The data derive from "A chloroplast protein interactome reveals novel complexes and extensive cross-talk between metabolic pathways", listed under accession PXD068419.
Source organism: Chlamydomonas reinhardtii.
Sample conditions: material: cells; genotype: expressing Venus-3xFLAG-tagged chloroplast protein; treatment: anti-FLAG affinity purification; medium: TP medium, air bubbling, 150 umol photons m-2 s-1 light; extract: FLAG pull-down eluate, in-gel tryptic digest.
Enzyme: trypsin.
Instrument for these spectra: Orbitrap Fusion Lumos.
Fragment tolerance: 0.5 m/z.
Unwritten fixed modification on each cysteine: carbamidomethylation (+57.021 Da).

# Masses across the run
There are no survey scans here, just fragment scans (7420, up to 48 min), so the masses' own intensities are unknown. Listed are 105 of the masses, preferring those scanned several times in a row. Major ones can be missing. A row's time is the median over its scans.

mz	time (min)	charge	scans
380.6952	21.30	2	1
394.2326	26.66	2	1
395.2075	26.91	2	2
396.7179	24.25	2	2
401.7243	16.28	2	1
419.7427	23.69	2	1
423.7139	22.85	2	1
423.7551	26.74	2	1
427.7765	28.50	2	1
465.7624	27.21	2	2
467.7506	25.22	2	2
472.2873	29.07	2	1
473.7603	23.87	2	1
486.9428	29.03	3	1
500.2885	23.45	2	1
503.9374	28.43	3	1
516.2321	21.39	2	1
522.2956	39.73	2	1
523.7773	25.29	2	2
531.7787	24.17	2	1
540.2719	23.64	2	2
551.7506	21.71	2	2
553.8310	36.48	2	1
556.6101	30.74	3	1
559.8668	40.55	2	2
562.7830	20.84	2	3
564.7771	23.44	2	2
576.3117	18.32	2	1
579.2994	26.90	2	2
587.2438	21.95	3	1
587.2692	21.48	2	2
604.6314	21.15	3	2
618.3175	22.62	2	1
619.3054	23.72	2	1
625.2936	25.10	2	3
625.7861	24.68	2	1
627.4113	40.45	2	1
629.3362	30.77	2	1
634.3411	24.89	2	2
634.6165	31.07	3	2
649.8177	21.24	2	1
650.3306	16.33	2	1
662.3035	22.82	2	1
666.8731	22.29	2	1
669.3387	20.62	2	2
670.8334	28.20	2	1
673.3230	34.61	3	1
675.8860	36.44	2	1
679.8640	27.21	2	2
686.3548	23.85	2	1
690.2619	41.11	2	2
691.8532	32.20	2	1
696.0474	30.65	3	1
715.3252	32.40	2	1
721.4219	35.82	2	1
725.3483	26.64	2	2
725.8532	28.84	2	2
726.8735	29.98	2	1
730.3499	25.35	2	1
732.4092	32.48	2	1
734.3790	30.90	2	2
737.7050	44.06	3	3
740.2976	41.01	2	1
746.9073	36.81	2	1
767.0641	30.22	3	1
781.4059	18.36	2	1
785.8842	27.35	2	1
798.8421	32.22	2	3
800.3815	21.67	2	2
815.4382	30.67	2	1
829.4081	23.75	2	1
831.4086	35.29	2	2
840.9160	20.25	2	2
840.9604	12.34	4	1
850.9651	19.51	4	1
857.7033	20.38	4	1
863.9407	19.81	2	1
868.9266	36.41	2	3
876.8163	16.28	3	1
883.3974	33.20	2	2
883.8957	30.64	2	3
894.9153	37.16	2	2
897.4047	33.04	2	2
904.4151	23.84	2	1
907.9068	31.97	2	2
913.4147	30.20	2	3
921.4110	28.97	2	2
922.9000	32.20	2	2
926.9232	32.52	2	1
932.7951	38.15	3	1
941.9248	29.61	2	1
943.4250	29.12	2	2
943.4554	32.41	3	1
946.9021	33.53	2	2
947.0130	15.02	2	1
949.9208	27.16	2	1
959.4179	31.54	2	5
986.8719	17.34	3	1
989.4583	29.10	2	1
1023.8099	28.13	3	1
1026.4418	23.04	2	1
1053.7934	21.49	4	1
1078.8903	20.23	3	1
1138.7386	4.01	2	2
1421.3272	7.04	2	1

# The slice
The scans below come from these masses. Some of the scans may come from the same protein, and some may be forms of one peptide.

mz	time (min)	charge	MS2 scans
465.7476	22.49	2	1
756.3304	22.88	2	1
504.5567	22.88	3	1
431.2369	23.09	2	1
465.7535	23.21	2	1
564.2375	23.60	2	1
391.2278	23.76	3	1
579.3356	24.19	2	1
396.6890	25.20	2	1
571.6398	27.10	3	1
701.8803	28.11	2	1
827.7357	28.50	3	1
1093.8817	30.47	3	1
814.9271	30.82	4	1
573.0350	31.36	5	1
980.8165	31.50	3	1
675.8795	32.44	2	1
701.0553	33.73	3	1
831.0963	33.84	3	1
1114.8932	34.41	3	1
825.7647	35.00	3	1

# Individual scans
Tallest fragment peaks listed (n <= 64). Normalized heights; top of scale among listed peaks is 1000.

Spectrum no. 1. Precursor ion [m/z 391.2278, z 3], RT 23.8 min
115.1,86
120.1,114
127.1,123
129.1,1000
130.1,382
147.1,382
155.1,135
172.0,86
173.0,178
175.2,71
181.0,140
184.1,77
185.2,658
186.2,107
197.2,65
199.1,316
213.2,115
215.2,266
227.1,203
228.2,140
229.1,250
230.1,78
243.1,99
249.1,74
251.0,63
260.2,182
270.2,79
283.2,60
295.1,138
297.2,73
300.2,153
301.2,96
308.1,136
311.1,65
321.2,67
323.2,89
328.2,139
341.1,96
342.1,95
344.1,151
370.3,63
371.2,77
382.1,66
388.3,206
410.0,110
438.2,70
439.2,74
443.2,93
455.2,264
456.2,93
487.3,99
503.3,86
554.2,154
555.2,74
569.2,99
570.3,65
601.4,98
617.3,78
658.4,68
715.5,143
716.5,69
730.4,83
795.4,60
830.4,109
Best hit: VIEDGGNVKIK
ID confidence: high
Protein: Uncharacterized protein (CHLRE_06g250100v5, A8HYV3)
Fragment annotation:
- y1-H2O, 129.1
- y1, 147.1
- a2, 185.2
- b2, 213.2
- y2-NH3, 243.1
- y2, 260.2
- y3-H2O, 370.3
- y3-NH3, 371.2
- y3, 388.3
- b4-H2O, 439.2
- y4, 487.3
- y5, 601.4
- y6, 658.4
- y7, 715.5
- y7 isotope, 716.5
- y8, 830.4

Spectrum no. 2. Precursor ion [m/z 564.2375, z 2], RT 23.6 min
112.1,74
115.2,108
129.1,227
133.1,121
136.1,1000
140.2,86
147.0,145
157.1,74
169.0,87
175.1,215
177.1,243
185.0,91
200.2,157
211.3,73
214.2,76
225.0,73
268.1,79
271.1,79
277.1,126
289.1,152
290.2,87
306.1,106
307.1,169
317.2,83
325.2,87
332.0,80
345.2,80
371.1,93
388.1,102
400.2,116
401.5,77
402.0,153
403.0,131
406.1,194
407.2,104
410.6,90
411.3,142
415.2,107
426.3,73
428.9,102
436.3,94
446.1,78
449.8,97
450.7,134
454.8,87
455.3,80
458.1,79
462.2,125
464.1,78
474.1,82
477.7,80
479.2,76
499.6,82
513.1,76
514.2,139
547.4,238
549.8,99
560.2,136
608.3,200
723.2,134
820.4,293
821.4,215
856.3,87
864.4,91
Best hit: GSYPDSDVCK
ID confidence: high
Protein: Uncharacterized protein (CHLRE_07g321400v5, A0A2K3DJ22)
Fragment annotation:
- y1-H2O, 129.1
- immonium Y, 136.1
- y1, 147.0
- y2-H2O, 289.1
- y2, 307.1
- y3-H2O or b4-NH3, 388.1
- y3, 406.1
- y7++, 410.6
- y5, 608.3
- y6, 723.2
- y7, 820.4

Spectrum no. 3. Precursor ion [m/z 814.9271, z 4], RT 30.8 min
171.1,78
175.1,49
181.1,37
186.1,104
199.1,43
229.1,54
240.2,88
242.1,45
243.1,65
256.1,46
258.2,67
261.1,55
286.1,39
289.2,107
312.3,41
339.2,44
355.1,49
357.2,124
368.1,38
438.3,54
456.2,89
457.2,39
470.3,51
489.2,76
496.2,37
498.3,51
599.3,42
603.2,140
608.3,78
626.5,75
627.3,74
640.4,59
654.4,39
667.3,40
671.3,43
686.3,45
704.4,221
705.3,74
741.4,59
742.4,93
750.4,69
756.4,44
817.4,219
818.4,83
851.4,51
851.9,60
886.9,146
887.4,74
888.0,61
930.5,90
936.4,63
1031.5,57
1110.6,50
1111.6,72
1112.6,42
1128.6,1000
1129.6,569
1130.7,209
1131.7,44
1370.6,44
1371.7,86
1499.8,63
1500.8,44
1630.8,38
Best hit: EKVVGIDLGTTNSAVAAMEGGKPTIITNAEGGR
ID confidence: high
Protein: Uncharacterized protein (CHLRE_06g250100v5, A8HYV3)
Fragment annotation:
- y1, 175.1
- b2-H2O, 240.2
- b2, 258.2
- y3, 289.2
- b3-H2O, 339.2
- b3, 357.2
- b4-H2O, 438.3
- b9++ or b4, 456.2
- y5, 489.2
- y6, 603.2
- b6-H2O, 608.3
- b6, 626.5
- y7-H2O, 686.3
- y7, 704.4
- y7 isotope, 705.3
- b7, 741.4
- y15++, 750.4
- y8, 817.4
- y8 isotope, 818.4
- y17++, 851.4
- y18++, 886.9
- y9, 930.5
- y10, 1031.5
- y11-H2O, 1110.6
- y11-NH3, 1111.6
- y11-NH3 isotope, 1112.6
- y11, 1128.6
- y11 isotope, 1129.6
- y15, 1499.8
- y15 isotope, 1500.8
- y16, 1630.8

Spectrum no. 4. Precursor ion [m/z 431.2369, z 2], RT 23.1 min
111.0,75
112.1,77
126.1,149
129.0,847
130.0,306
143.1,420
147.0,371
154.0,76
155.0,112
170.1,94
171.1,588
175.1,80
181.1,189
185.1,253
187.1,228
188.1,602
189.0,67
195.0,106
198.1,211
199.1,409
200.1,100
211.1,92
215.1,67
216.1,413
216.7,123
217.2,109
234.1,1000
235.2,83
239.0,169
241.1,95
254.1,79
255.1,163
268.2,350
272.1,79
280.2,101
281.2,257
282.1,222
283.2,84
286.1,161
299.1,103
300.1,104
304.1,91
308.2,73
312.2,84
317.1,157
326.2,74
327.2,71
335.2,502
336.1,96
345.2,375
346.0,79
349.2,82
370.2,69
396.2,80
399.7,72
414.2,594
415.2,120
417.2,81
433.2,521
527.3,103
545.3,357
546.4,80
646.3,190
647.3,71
Best hit: NTTLPTSK
ID confidence: high
Protein: Uncharacterized protein (CHLRE_06g250100v5, A8HYV3)
Fragment annotation:
- y1-H2O, 129.0
- y1, 147.0
- a2, 188.1
- b2-H2O, 198.1
- b2-NH3, 199.1
- b2, 216.1
- y4++, 216.7
- y2, 234.1
- b3-H2O, 299.1
- b3-NH3, 300.1
- b3, 317.1
- y3, 335.2
- b5 or y5-H2O, 527.3
- y5, 545.3
- y5 isotope, 546.4
- y6, 646.3
- y6 isotope, 647.3

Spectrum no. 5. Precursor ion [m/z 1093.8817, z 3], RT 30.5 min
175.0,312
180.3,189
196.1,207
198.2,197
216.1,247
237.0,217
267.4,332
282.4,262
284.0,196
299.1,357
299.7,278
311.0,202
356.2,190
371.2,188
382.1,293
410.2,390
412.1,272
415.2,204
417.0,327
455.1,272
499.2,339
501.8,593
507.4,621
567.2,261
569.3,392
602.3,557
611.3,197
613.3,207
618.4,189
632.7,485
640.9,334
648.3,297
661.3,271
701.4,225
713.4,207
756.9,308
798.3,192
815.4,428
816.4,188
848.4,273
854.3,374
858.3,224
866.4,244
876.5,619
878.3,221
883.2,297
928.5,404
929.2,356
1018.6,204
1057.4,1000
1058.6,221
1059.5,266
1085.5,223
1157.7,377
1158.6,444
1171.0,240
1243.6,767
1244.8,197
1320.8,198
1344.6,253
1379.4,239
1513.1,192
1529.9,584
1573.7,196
Best hit: NTTLPTSKSEVFSTAADGQTSVEINVLQGER
ID confidence: fairly high
Protein: Uncharacterized protein (CHLRE_06g250100v5, A8HYV3)
Fragment annotation:
- y1, 175.0
- b2, 216.1
- b3-H2O, 299.1
- a5, 499.2
- y5, 602.3
- b6-NH3, 611.3
- y6, 701.4
- y7-NH3, 798.3
- y7, 815.4
- y7 isotope, 816.4
- y16++, 858.3
- y8, 928.5
- y9, 1057.4
- y9 isotope, 1058.6
- b10, 1059.5
- b11, 1158.6
- y11, 1243.6
- y11 isotope, 1244.8
- y12, 1344.6
- y14, 1529.9

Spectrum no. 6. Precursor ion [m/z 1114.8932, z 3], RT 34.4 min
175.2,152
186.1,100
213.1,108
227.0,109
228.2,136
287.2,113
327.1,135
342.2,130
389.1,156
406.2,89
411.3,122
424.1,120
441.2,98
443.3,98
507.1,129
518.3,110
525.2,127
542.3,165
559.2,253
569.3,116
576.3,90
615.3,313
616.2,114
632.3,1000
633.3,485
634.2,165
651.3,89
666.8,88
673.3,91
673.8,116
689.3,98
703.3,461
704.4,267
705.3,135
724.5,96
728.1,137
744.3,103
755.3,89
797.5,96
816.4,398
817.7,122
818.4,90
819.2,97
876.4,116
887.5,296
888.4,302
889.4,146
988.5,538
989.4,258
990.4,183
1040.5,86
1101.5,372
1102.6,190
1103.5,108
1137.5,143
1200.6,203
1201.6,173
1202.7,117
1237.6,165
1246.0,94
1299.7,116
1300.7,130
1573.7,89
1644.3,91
Best hit: AYINNLDTTPGTGPDGLAGTNVVLTALAPECAR
ID confidence: fairly high
Protein: Uncharacterized protein (CHLRE_07g321400v5, A0A2K3DJ22)
Fragment annotation:
- y1, 175.2
- y2-H2O, 228.2
- y3, 406.2
- b5-NH3, 559.2
- b5, 576.3
- y5-NH3, 615.3
- y5-NH3 isotope, 616.2
- y5, 632.3
- y5 isotope, 633.3
- b6, 689.3
- y6, 703.3
- y6 isotope, 704.4
- y7, 816.4
- y8, 887.5
- b8-NH3, 888.4
- b8-NH3 isotope, 889.4
- y9, 988.5
- y9 isotope, 989.4
- y10, 1101.5
- y10 isotope, 1102.6
- y11, 1200.6
- y11 isotope, 1201.6
- y12, 1299.7
- b13-H2O, 1300.7

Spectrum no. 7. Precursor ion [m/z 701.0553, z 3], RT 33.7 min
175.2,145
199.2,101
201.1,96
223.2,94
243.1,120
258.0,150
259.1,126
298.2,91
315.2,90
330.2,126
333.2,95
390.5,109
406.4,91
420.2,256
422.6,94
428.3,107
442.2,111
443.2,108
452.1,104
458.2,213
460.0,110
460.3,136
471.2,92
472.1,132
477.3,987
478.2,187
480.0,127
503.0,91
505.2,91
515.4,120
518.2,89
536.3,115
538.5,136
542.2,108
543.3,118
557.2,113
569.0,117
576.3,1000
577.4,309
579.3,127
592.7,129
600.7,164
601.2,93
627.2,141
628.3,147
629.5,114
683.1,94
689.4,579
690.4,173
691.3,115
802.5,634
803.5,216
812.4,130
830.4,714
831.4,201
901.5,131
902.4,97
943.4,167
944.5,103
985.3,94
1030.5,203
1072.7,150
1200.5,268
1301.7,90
Best hit: DAKLSISDIQEVILVGGSTR
ID confidence: high
Protein: Uncharacterized protein (CHLRE_06g250100v5, A8HYV3)
Fragment annotation:
- y1, 175.2
- y4, 420.2
- b4, 428.3
- y5, 477.3
- y5 isotope, 478.2
- b10++, 536.3
- y6, 576.3
- y6 isotope, 577.4
- b11++, 600.7
- b6, 628.3
- y7, 689.4
- y7 isotope, 690.4
- y8, 802.5
- y8 isotope, 803.5
- b8-H2O, 812.4
- b8, 830.4
- b8 isotope, 831.4
- y9, 901.5
- y9 isotope, 902.4
- b9, 943.4
- b9 isotope, 944.5
- y10, 1030.5
- b11, 1200.5

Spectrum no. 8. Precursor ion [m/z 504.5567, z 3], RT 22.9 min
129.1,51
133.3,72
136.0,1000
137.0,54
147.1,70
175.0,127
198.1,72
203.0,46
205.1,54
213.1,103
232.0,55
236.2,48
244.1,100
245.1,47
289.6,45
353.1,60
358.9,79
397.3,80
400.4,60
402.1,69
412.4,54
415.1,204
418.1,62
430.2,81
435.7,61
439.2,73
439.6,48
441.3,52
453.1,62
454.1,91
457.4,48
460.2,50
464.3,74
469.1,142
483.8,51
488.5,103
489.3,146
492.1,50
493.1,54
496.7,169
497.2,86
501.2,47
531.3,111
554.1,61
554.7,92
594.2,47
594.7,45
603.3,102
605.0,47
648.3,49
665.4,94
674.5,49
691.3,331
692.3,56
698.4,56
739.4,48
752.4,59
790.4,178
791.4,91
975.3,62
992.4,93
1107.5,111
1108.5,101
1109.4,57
Compared with scan 2, this peptide measures about 384.19 Da heavier. Moved by the same mass: that scan's y1 to 531.3 (y4 here), y2 to 691.3 (y5 here), y3 to 790.4 (y6 here), y5 to 992.4 (y8 here), y6 to 1107.5 (y9 here).
Best hit: GSYPDSDVCKNNR
ID confidence: high
Protein: Uncharacterized protein (CHLRE_07g321400v5, A0A2K3DJ22)
Fragment annotation:
- immonium Y, 136.0
- y1, 175.0
- y7++, 453.1
- y8++, 496.7
- y4, 531.3
- y9++, 554.7
- y5, 691.3
- y5 isotope, 692.3
- y6, 790.4
- y6 isotope, 791.4
- y8, 992.4
- y9, 1107.5

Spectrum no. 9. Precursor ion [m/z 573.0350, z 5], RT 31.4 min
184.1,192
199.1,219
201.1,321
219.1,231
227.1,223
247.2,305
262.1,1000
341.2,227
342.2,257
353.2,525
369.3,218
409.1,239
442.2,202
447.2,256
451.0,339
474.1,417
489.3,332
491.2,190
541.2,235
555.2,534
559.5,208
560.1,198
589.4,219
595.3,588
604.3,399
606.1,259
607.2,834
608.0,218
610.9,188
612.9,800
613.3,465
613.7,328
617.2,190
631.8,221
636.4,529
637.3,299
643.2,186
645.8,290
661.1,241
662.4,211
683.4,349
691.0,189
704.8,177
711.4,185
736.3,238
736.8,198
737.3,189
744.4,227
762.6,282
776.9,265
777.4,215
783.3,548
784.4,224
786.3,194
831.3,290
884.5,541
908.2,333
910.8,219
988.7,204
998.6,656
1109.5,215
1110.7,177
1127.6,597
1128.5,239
Best hit: unknown

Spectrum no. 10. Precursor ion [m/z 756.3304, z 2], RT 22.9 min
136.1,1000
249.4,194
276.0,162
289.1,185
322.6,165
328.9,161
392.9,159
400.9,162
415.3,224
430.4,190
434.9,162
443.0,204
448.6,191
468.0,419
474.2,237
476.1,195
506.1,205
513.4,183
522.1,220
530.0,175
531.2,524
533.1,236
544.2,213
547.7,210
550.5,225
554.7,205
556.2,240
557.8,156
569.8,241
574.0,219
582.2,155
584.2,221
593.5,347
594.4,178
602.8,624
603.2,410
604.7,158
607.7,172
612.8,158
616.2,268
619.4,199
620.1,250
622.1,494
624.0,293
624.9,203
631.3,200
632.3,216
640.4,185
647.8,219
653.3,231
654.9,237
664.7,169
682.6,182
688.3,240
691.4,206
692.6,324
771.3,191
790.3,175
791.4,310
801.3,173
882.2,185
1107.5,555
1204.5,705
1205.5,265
The same neutral mass as scan 8, at another charge and at about the same time. The peaks in common include that scan's y4, y5, y6 and y9.
Best hit: GSYPDSDVCKNNR
ID confidence: high
Protein: Uncharacterized protein (CHLRE_07g321400v5, A0A2K3DJ22)
Fragment annotation:
- immonium Y, 136.1
- y2, 289.1
- y4, 531.2
- y10++, 602.8
- y5, 691.4
- y6, 790.3
- y9, 1107.5
- y10, 1204.5

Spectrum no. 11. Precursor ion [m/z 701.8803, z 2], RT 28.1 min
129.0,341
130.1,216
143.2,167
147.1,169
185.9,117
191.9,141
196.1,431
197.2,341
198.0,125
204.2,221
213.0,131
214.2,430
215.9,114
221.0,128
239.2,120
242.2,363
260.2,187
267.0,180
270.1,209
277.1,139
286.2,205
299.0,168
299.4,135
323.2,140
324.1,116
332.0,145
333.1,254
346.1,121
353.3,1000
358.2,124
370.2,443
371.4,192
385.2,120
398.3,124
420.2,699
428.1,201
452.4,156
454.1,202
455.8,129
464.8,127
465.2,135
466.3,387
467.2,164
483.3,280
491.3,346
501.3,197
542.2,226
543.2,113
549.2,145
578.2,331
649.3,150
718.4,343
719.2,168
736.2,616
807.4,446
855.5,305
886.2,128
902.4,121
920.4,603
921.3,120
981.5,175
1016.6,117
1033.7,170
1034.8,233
Best hit: QLQILASASASEGK
ID confidence: high
Protein: LciD (CHLRE_04g222800v5, Q0Z9B8)
Fragment annotation:
- y1-H2O, 129.0
- y1, 147.1
- y2, 204.2
- a2, 214.2
- b2, 242.2
- y3, 333.1
- b3-NH3, 353.3
- b3, 370.2
- y4, 420.2
- b4-NH3, 466.3
- b4-NH3 isotope, 467.2
- b4, 483.3
- y5, 491.3
- y6, 578.2
- y7, 649.3
- y8, 736.2
- y9, 807.4
- y10-H2O, 902.4
- y10, 920.4
- y10 isotope, 921.3
- y11, 1033.7

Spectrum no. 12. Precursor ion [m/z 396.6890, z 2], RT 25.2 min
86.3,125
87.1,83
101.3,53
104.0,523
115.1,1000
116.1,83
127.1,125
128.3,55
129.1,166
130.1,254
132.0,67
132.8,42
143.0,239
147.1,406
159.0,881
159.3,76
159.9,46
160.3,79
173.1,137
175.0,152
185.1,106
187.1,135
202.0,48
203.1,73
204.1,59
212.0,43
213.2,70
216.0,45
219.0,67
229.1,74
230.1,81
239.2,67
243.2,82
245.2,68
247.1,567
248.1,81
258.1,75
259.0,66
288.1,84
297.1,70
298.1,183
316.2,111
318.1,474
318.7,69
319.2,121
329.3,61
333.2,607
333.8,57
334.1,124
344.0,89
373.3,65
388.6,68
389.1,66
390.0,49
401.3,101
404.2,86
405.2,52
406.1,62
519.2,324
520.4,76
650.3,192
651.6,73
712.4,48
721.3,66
Best hit: AAMDAWK
ID confidence: high
Protein: HMG box domain-containing protein (CHLRE_16g672300v5, A8J3F0)
Fragment annotation:
- immonium M, 104.0
- a2, 115.1
- y1-H2O, 129.1
- y1-NH3, 130.1
- b2, 143.0
- y1, 147.1
- immonium W, 159.0
- y2-NH3, 316.2
- y2, 333.2
- b4, 389.1
- y3, 404.2
- y4, 519.2
- y4 isotope, 520.4
- y5, 650.3
- y6, 721.3

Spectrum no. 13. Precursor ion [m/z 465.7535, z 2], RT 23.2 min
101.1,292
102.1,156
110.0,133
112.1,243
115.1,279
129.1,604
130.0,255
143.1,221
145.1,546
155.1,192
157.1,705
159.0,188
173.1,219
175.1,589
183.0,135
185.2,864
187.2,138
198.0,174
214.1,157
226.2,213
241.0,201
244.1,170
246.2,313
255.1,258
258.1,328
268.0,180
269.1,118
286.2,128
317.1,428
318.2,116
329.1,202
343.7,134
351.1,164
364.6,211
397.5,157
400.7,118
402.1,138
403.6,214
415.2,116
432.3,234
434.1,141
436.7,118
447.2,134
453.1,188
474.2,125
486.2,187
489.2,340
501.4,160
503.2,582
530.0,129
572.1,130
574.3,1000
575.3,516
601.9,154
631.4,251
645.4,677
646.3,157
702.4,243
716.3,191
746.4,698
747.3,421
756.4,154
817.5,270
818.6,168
Best hit: LATAAADAAR
ID confidence: high
Protein: NUA/TPR/MLP1-2-like domain-containing protein (CHLRE_11g468356v5, A0A2K3D847)
Fragment annotation:
- a2 or y1-H2O, 157.1
- y1, 175.1
- b2, 185.2
- y2, 246.2
- a3, 258.1
- b3, 286.2
- y3, 317.1
- y4-NH3, 415.2
- y4, 432.3
- y5, 503.2
- y6, 574.3
- y7, 645.4
- y7 isotope, 646.3
- y8, 746.4
- y8 isotope, 747.3
- b9, 756.4
- y9, 817.5
- y9 isotope, 818.6

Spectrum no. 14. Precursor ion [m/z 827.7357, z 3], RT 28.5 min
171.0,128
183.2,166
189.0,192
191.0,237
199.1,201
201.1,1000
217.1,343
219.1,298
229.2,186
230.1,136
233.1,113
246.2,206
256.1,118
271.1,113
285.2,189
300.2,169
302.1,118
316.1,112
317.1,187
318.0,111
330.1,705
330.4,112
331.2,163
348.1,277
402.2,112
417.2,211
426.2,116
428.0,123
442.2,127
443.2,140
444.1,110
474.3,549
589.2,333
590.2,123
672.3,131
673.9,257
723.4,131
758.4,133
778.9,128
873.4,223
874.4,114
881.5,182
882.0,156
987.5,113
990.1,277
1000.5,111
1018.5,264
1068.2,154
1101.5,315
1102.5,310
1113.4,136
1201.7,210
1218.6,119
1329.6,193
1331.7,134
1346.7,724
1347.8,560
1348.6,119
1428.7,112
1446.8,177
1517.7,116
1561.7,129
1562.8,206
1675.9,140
Best hit: MSEVGSESTQVPYRVIEDGGNVK
ID confidence: fairly high
Protein: Uncharacterized protein (CHLRE_06g250100v5, A8HYV3)
Fragment annotation:
- a2, 191.0
- b2-H2O, 201.1
- b2, 219.1
- y2-NH3, 229.2
- y2, 246.2
- b3-H2O, 330.1
- b3, 348.1
- y4, 417.2
- y5, 474.3
- y6, 589.2
- y6 isotope, 590.2
- y12++, 673.9
- y13++, 723.4
- y16++, 881.5
- y12, 1346.7
- y12 isotope, 1347.8
- y13-NH3, 1428.7

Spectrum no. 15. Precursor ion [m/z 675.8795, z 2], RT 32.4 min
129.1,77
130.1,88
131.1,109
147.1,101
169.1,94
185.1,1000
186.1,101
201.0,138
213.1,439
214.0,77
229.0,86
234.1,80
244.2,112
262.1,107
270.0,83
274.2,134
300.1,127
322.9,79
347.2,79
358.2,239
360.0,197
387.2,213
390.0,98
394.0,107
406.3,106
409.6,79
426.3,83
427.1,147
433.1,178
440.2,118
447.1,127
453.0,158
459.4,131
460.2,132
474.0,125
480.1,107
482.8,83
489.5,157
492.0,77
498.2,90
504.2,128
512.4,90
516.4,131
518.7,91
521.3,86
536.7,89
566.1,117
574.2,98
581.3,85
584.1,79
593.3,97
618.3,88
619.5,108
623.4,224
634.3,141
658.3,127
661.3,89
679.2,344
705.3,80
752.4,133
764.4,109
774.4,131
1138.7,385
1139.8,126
Best hit: VISADLEYLISK
ID confidence: high
Protein: LciD (CHLRE_04g222800v5, Q0Z9B8)
Fragment annotation:
- y1-H2O, 129.1
- y1, 147.1
- a2, 185.1
- b2, 213.1
- y2, 234.1
- b3, 300.1
- y3, 347.2
- y4, 460.2
- b6-H2O, 581.3
- y5, 623.4
- y6, 752.4
- y10, 1138.7
- y10 isotope, 1139.8

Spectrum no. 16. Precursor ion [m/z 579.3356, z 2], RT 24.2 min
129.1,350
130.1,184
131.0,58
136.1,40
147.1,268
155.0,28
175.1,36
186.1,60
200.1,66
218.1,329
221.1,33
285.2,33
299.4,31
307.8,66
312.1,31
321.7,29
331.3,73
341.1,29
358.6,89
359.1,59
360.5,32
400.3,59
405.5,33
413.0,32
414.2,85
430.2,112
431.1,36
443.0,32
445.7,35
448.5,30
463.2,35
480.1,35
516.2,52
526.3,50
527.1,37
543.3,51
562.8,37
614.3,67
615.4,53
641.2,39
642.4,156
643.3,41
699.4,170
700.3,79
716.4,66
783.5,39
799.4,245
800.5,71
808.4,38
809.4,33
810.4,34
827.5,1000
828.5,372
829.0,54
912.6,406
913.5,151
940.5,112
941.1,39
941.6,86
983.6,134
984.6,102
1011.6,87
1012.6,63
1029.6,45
Best hit: TGDRLVGQIAK
ID confidence: high
Protein: Uncharacterized protein (CHLRE_06g250100v5, A8HYV3)
Fragment annotation:
- y1-H2O, 129.1
- y1, 147.1
- y2-H2O, 200.1
- y2, 218.1
- y3, 331.3
- b8++, 414.2
- b4, 430.2
- b4 isotope, 431.1
- y5, 516.2
- b5-NH3, 526.3
- b5, 543.3
- a6, 614.3
- b6, 642.4
- b6 isotope, 643.3
- b7, 699.4
- b7 isotope, 700.3
- a8, 799.4
- b8-NH3, 810.4
- b8, 827.5
- b8 isotope, 828.5
- a9, 912.6
- b9, 940.5
- a10, 983.6
- b10, 1011.6
- b10 isotope, 1012.6

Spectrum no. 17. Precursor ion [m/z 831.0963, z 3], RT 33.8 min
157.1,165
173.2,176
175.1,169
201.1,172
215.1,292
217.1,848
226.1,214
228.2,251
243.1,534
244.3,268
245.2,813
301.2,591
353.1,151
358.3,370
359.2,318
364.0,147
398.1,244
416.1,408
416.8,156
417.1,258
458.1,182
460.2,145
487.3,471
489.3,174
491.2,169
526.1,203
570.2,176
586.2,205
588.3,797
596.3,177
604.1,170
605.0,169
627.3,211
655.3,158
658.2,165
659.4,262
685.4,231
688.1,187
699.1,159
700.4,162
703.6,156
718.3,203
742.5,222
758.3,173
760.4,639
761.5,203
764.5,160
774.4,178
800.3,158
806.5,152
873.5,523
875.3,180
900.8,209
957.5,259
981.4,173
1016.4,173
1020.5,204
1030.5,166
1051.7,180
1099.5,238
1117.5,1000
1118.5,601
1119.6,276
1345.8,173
Best hit: IELSGM[Oxidation]AQTSINLPFITATADGPK
ID confidence: high
Protein: Uncharacterized protein (CHLRE_06g250100v5, A8HYV3)
Fragment annotation:
- a2, 215.1
- y2-H2O or b2-NH3, 226.1
- b2, 243.1
- y3, 301.2
- y4, 416.1
- y5, 487.3
- y6, 588.3
- y7, 659.4
- b13++, 688.1
- b7-H2O, 700.4
- b7, 718.3
- y8, 760.4
- y8 isotope, 761.5
- y9, 873.5
- y10, 1020.5
- y11-H2O, 1099.5
- y11, 1117.5
- y11 isotope, 1118.5

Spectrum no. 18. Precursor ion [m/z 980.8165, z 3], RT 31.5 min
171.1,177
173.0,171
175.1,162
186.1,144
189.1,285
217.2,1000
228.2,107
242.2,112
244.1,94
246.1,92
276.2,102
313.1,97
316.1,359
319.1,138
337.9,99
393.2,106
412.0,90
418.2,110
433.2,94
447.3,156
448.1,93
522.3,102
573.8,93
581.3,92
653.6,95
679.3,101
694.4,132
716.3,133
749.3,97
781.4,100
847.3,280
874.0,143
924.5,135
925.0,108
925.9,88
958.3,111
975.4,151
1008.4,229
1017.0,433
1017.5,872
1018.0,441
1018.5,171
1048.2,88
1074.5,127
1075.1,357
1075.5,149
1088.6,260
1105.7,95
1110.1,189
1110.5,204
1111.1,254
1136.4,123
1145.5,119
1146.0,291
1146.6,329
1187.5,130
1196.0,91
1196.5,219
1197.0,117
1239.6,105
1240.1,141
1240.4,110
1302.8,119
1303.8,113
Best hit: SEVFSTAADGQTSVEINVLQGEREFAR
ID confidence: high
Protein: Uncharacterized protein (CHLRE_06g250100v5, A8HYV3)
Fragment annotation:
- y1, 175.1
- a2, 189.1
- b2, 217.2
- y2-H2O, 228.2
- y2, 246.1
- b3, 316.1
- y3, 393.2
- y4, 522.3
- y13++, 781.4
- y15++, 874.0
- y16++, 924.5
- y18++, 1017.5
- y19++, 1074.5
- b11-H2O, 1075.5
- y9-NH3, 1088.6
- y9, 1105.7
- y20++, 1110.5
- y21++, 1146.0
- y22++, 1196.5
- y23++, 1240.1

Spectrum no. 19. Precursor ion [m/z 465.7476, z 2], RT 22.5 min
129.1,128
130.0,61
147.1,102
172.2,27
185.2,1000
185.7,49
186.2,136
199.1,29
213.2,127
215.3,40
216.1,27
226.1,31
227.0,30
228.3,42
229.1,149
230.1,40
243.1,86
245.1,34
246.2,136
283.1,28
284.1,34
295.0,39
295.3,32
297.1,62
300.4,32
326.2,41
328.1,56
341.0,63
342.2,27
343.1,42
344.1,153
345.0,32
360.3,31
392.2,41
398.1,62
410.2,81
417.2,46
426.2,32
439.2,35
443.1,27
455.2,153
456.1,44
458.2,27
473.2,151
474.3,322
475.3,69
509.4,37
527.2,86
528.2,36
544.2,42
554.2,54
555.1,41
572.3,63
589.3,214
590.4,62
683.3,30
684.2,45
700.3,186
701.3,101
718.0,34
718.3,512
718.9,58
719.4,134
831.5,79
Relative to scan 1, the neutral mass is about 241.18 Da lighter. Shared peaks include scan 1's b2 and y1. Shifted by that mass: that scan's y4 to 246.2 (y2 here), y5 to 360.3 (y3 here), y6 to 417.2 (y4 here), y7 to 474.3 (y5 here), y8 to 589.3 (y6 here).
Best hit: VIEDGGNVK
ID confidence: high
Protein: Uncharacterized protein (CHLRE_06g250100v5, A8HYV3)
Fragment annotation:
- y1-H2O, 129.1
- y1, 147.1
- a2, 185.2
- b2, 213.2
- y2, 246.2
- y3, 360.3
- y4, 417.2
- b4-H2O, 439.2
- y5, 474.3
- y5 isotope, 475.3
- y6-NH3, 572.3
- y6, 589.3
- y6 isotope, 590.4
- y7-H2O, 700.3
- y7, 718.3
- y8, 831.5

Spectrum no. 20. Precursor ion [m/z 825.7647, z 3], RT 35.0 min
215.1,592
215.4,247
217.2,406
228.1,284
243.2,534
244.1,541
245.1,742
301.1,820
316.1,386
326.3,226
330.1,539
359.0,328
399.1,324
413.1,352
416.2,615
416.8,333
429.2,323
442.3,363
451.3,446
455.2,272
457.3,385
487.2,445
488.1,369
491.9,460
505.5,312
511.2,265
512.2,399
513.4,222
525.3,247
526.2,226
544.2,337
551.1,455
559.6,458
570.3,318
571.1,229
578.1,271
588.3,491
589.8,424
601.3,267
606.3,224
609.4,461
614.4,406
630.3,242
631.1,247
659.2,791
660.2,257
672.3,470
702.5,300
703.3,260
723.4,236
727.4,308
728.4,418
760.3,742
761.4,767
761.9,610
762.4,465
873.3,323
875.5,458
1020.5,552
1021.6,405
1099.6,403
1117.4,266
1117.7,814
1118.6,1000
Against scan 17, this peptide measures about 15.99 Da lighter. Recurring here: scan 17's y3, y4, y5, y6, y7, y8, y9 and y10. Shifted by that mass: that scan's b7 to 702.5.
Best hit: IELSGMAQTSINLPFITATADGPK
ID confidence: high
Protein: Uncharacterized protein (CHLRE_06g250100v5, A8HYV3)
Fragment annotation:
- a2, 215.1
- b2, 243.2
- y2, 244.1
- y3, 301.1
- y4, 416.2
- y5, 487.2
- y10++, 511.2
- y6, 588.3
- y7, 659.2
- y7 isotope, 660.2
- b7, 702.5
- b14++, 728.4
- y8, 760.3
- y9, 873.3
- y10, 1020.5
- y10 isotope, 1021.6
- y22++ or y11, 1117.4

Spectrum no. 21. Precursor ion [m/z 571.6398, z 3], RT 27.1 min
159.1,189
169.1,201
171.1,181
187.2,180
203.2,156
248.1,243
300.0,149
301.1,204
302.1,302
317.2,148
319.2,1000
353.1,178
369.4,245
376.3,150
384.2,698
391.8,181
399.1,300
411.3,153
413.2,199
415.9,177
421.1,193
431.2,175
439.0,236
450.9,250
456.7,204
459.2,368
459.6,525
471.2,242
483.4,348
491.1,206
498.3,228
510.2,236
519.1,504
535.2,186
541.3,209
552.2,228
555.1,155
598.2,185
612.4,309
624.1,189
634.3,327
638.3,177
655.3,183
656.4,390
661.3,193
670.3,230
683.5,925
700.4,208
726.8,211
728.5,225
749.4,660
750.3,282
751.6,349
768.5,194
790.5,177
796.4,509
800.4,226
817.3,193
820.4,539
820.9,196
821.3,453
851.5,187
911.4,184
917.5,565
Best hit: LGELKAALPADDAEATK
ID confidence: high
Protein: Uncharacterized protein (CHLRE_06g250100v5, A8HYV3)
Fragment annotation:
- b2, 171.1
- y2, 248.1
- b3, 300.0
- y3, 319.2
- b8++, 399.1
- b4, 413.2
- y9++, 459.6
- y5, 519.1
- b5, 541.3
- b12++, 598.2
- b6, 612.4
- y6, 634.3
- b7, 683.5
- y7, 749.4
- y7 isotope, 750.3
- b8, 796.4
- y16++, 800.4
- y8, 820.4
- y9, 917.5

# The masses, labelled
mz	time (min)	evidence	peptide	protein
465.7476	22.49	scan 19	VIEDGGNVK	Uncharacterized protein (A8HYV3)
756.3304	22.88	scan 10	GSYPDSDVCKNNR	Uncharacterized protein (A0A2K3DJ22)
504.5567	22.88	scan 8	GSYPDSDVCKNNR	Uncharacterized protein (A0A2K3DJ22)
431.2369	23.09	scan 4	NTTLPTSK	Uncharacterized protein (A8HYV3)
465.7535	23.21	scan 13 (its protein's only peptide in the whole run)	LATAAADAAR	NUA/TPR/MLP1-2-like domain-containing protein (A0A2K3D847) (rests on one peptide)
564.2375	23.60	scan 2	GSYPDSDVCK	Uncharacterized protein (A0A2K3DJ22)
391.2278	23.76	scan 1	VIEDGGNVKIK	Uncharacterized protein (A8HYV3)
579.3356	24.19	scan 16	TGDRLVGQIAK	Uncharacterized protein (A8HYV3)
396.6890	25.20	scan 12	AAMDAWK	HMG box domain-containing protein (A8J3F0)
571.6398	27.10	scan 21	LGELKAALPADDAEATK	Uncharacterized protein (A8HYV3)
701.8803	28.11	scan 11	QLQILASASASEGK	LciD (Q0Z9B8)
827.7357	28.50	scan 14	MSEVGSESTQVPYRVIEDGGNVK	Uncharacterized protein (A8HYV3)
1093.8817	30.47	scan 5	NTTLPTSKSEVFSTAADGQTSVEINVLQGER	Uncharacterized protein (A8HYV3)
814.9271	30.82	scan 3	EKVVGIDLGTTNSAVAAMEGGKPTIITNAEGGR	Uncharacterized protein (A8HYV3)
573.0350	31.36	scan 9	unlabelled	-
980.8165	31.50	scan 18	SEVFSTAADGQTSVEINVLQGEREFAR	Uncharacterized protein (A8HYV3)
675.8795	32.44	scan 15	VISADLEYLISK	LciD (Q0Z9B8)
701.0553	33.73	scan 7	DAKLSISDIQEVILVGGSTR	Uncharacterized protein (A8HYV3)
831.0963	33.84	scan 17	IELSGM[Oxidation]AQTSINLPFITATADGPK	Uncharacterized protein (A8HYV3)
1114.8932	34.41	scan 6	AYINNLDTTPGTGPDGLAGTNVVLTALAPECAR	Uncharacterized protein (A0A2K3DJ22)
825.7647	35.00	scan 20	IELSGMAQTSINLPFITATADGPK	Uncharacterized protein (A8HYV3)

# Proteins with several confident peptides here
- Scans 1, 3, 4, 5, 7, 14, 16, 17, 18, 19, 20 and 21: 11 peptides of Uncharacterized protein (CHLRE_06g250100v5, A8HYV3). These scans cover residues 41-73, 84-94, 116-140, 304-327, 359-378, 449-483 and 603-619 of its 679 residues.
- Scans 2, 6, 8 and 10: 3 peptides of Uncharacterized protein (CHLRE_07g321400v5, A0A2K3DJ22). These scans cover residues 464-476 and 1107-1139 of its 1914 residues.
- Scans 11 and 15: 2 peptides of LciD (CHLRE_04g222800v5, Q0Z9B8). These scans cover residues 306-317 and 380-393 of its 478 residues.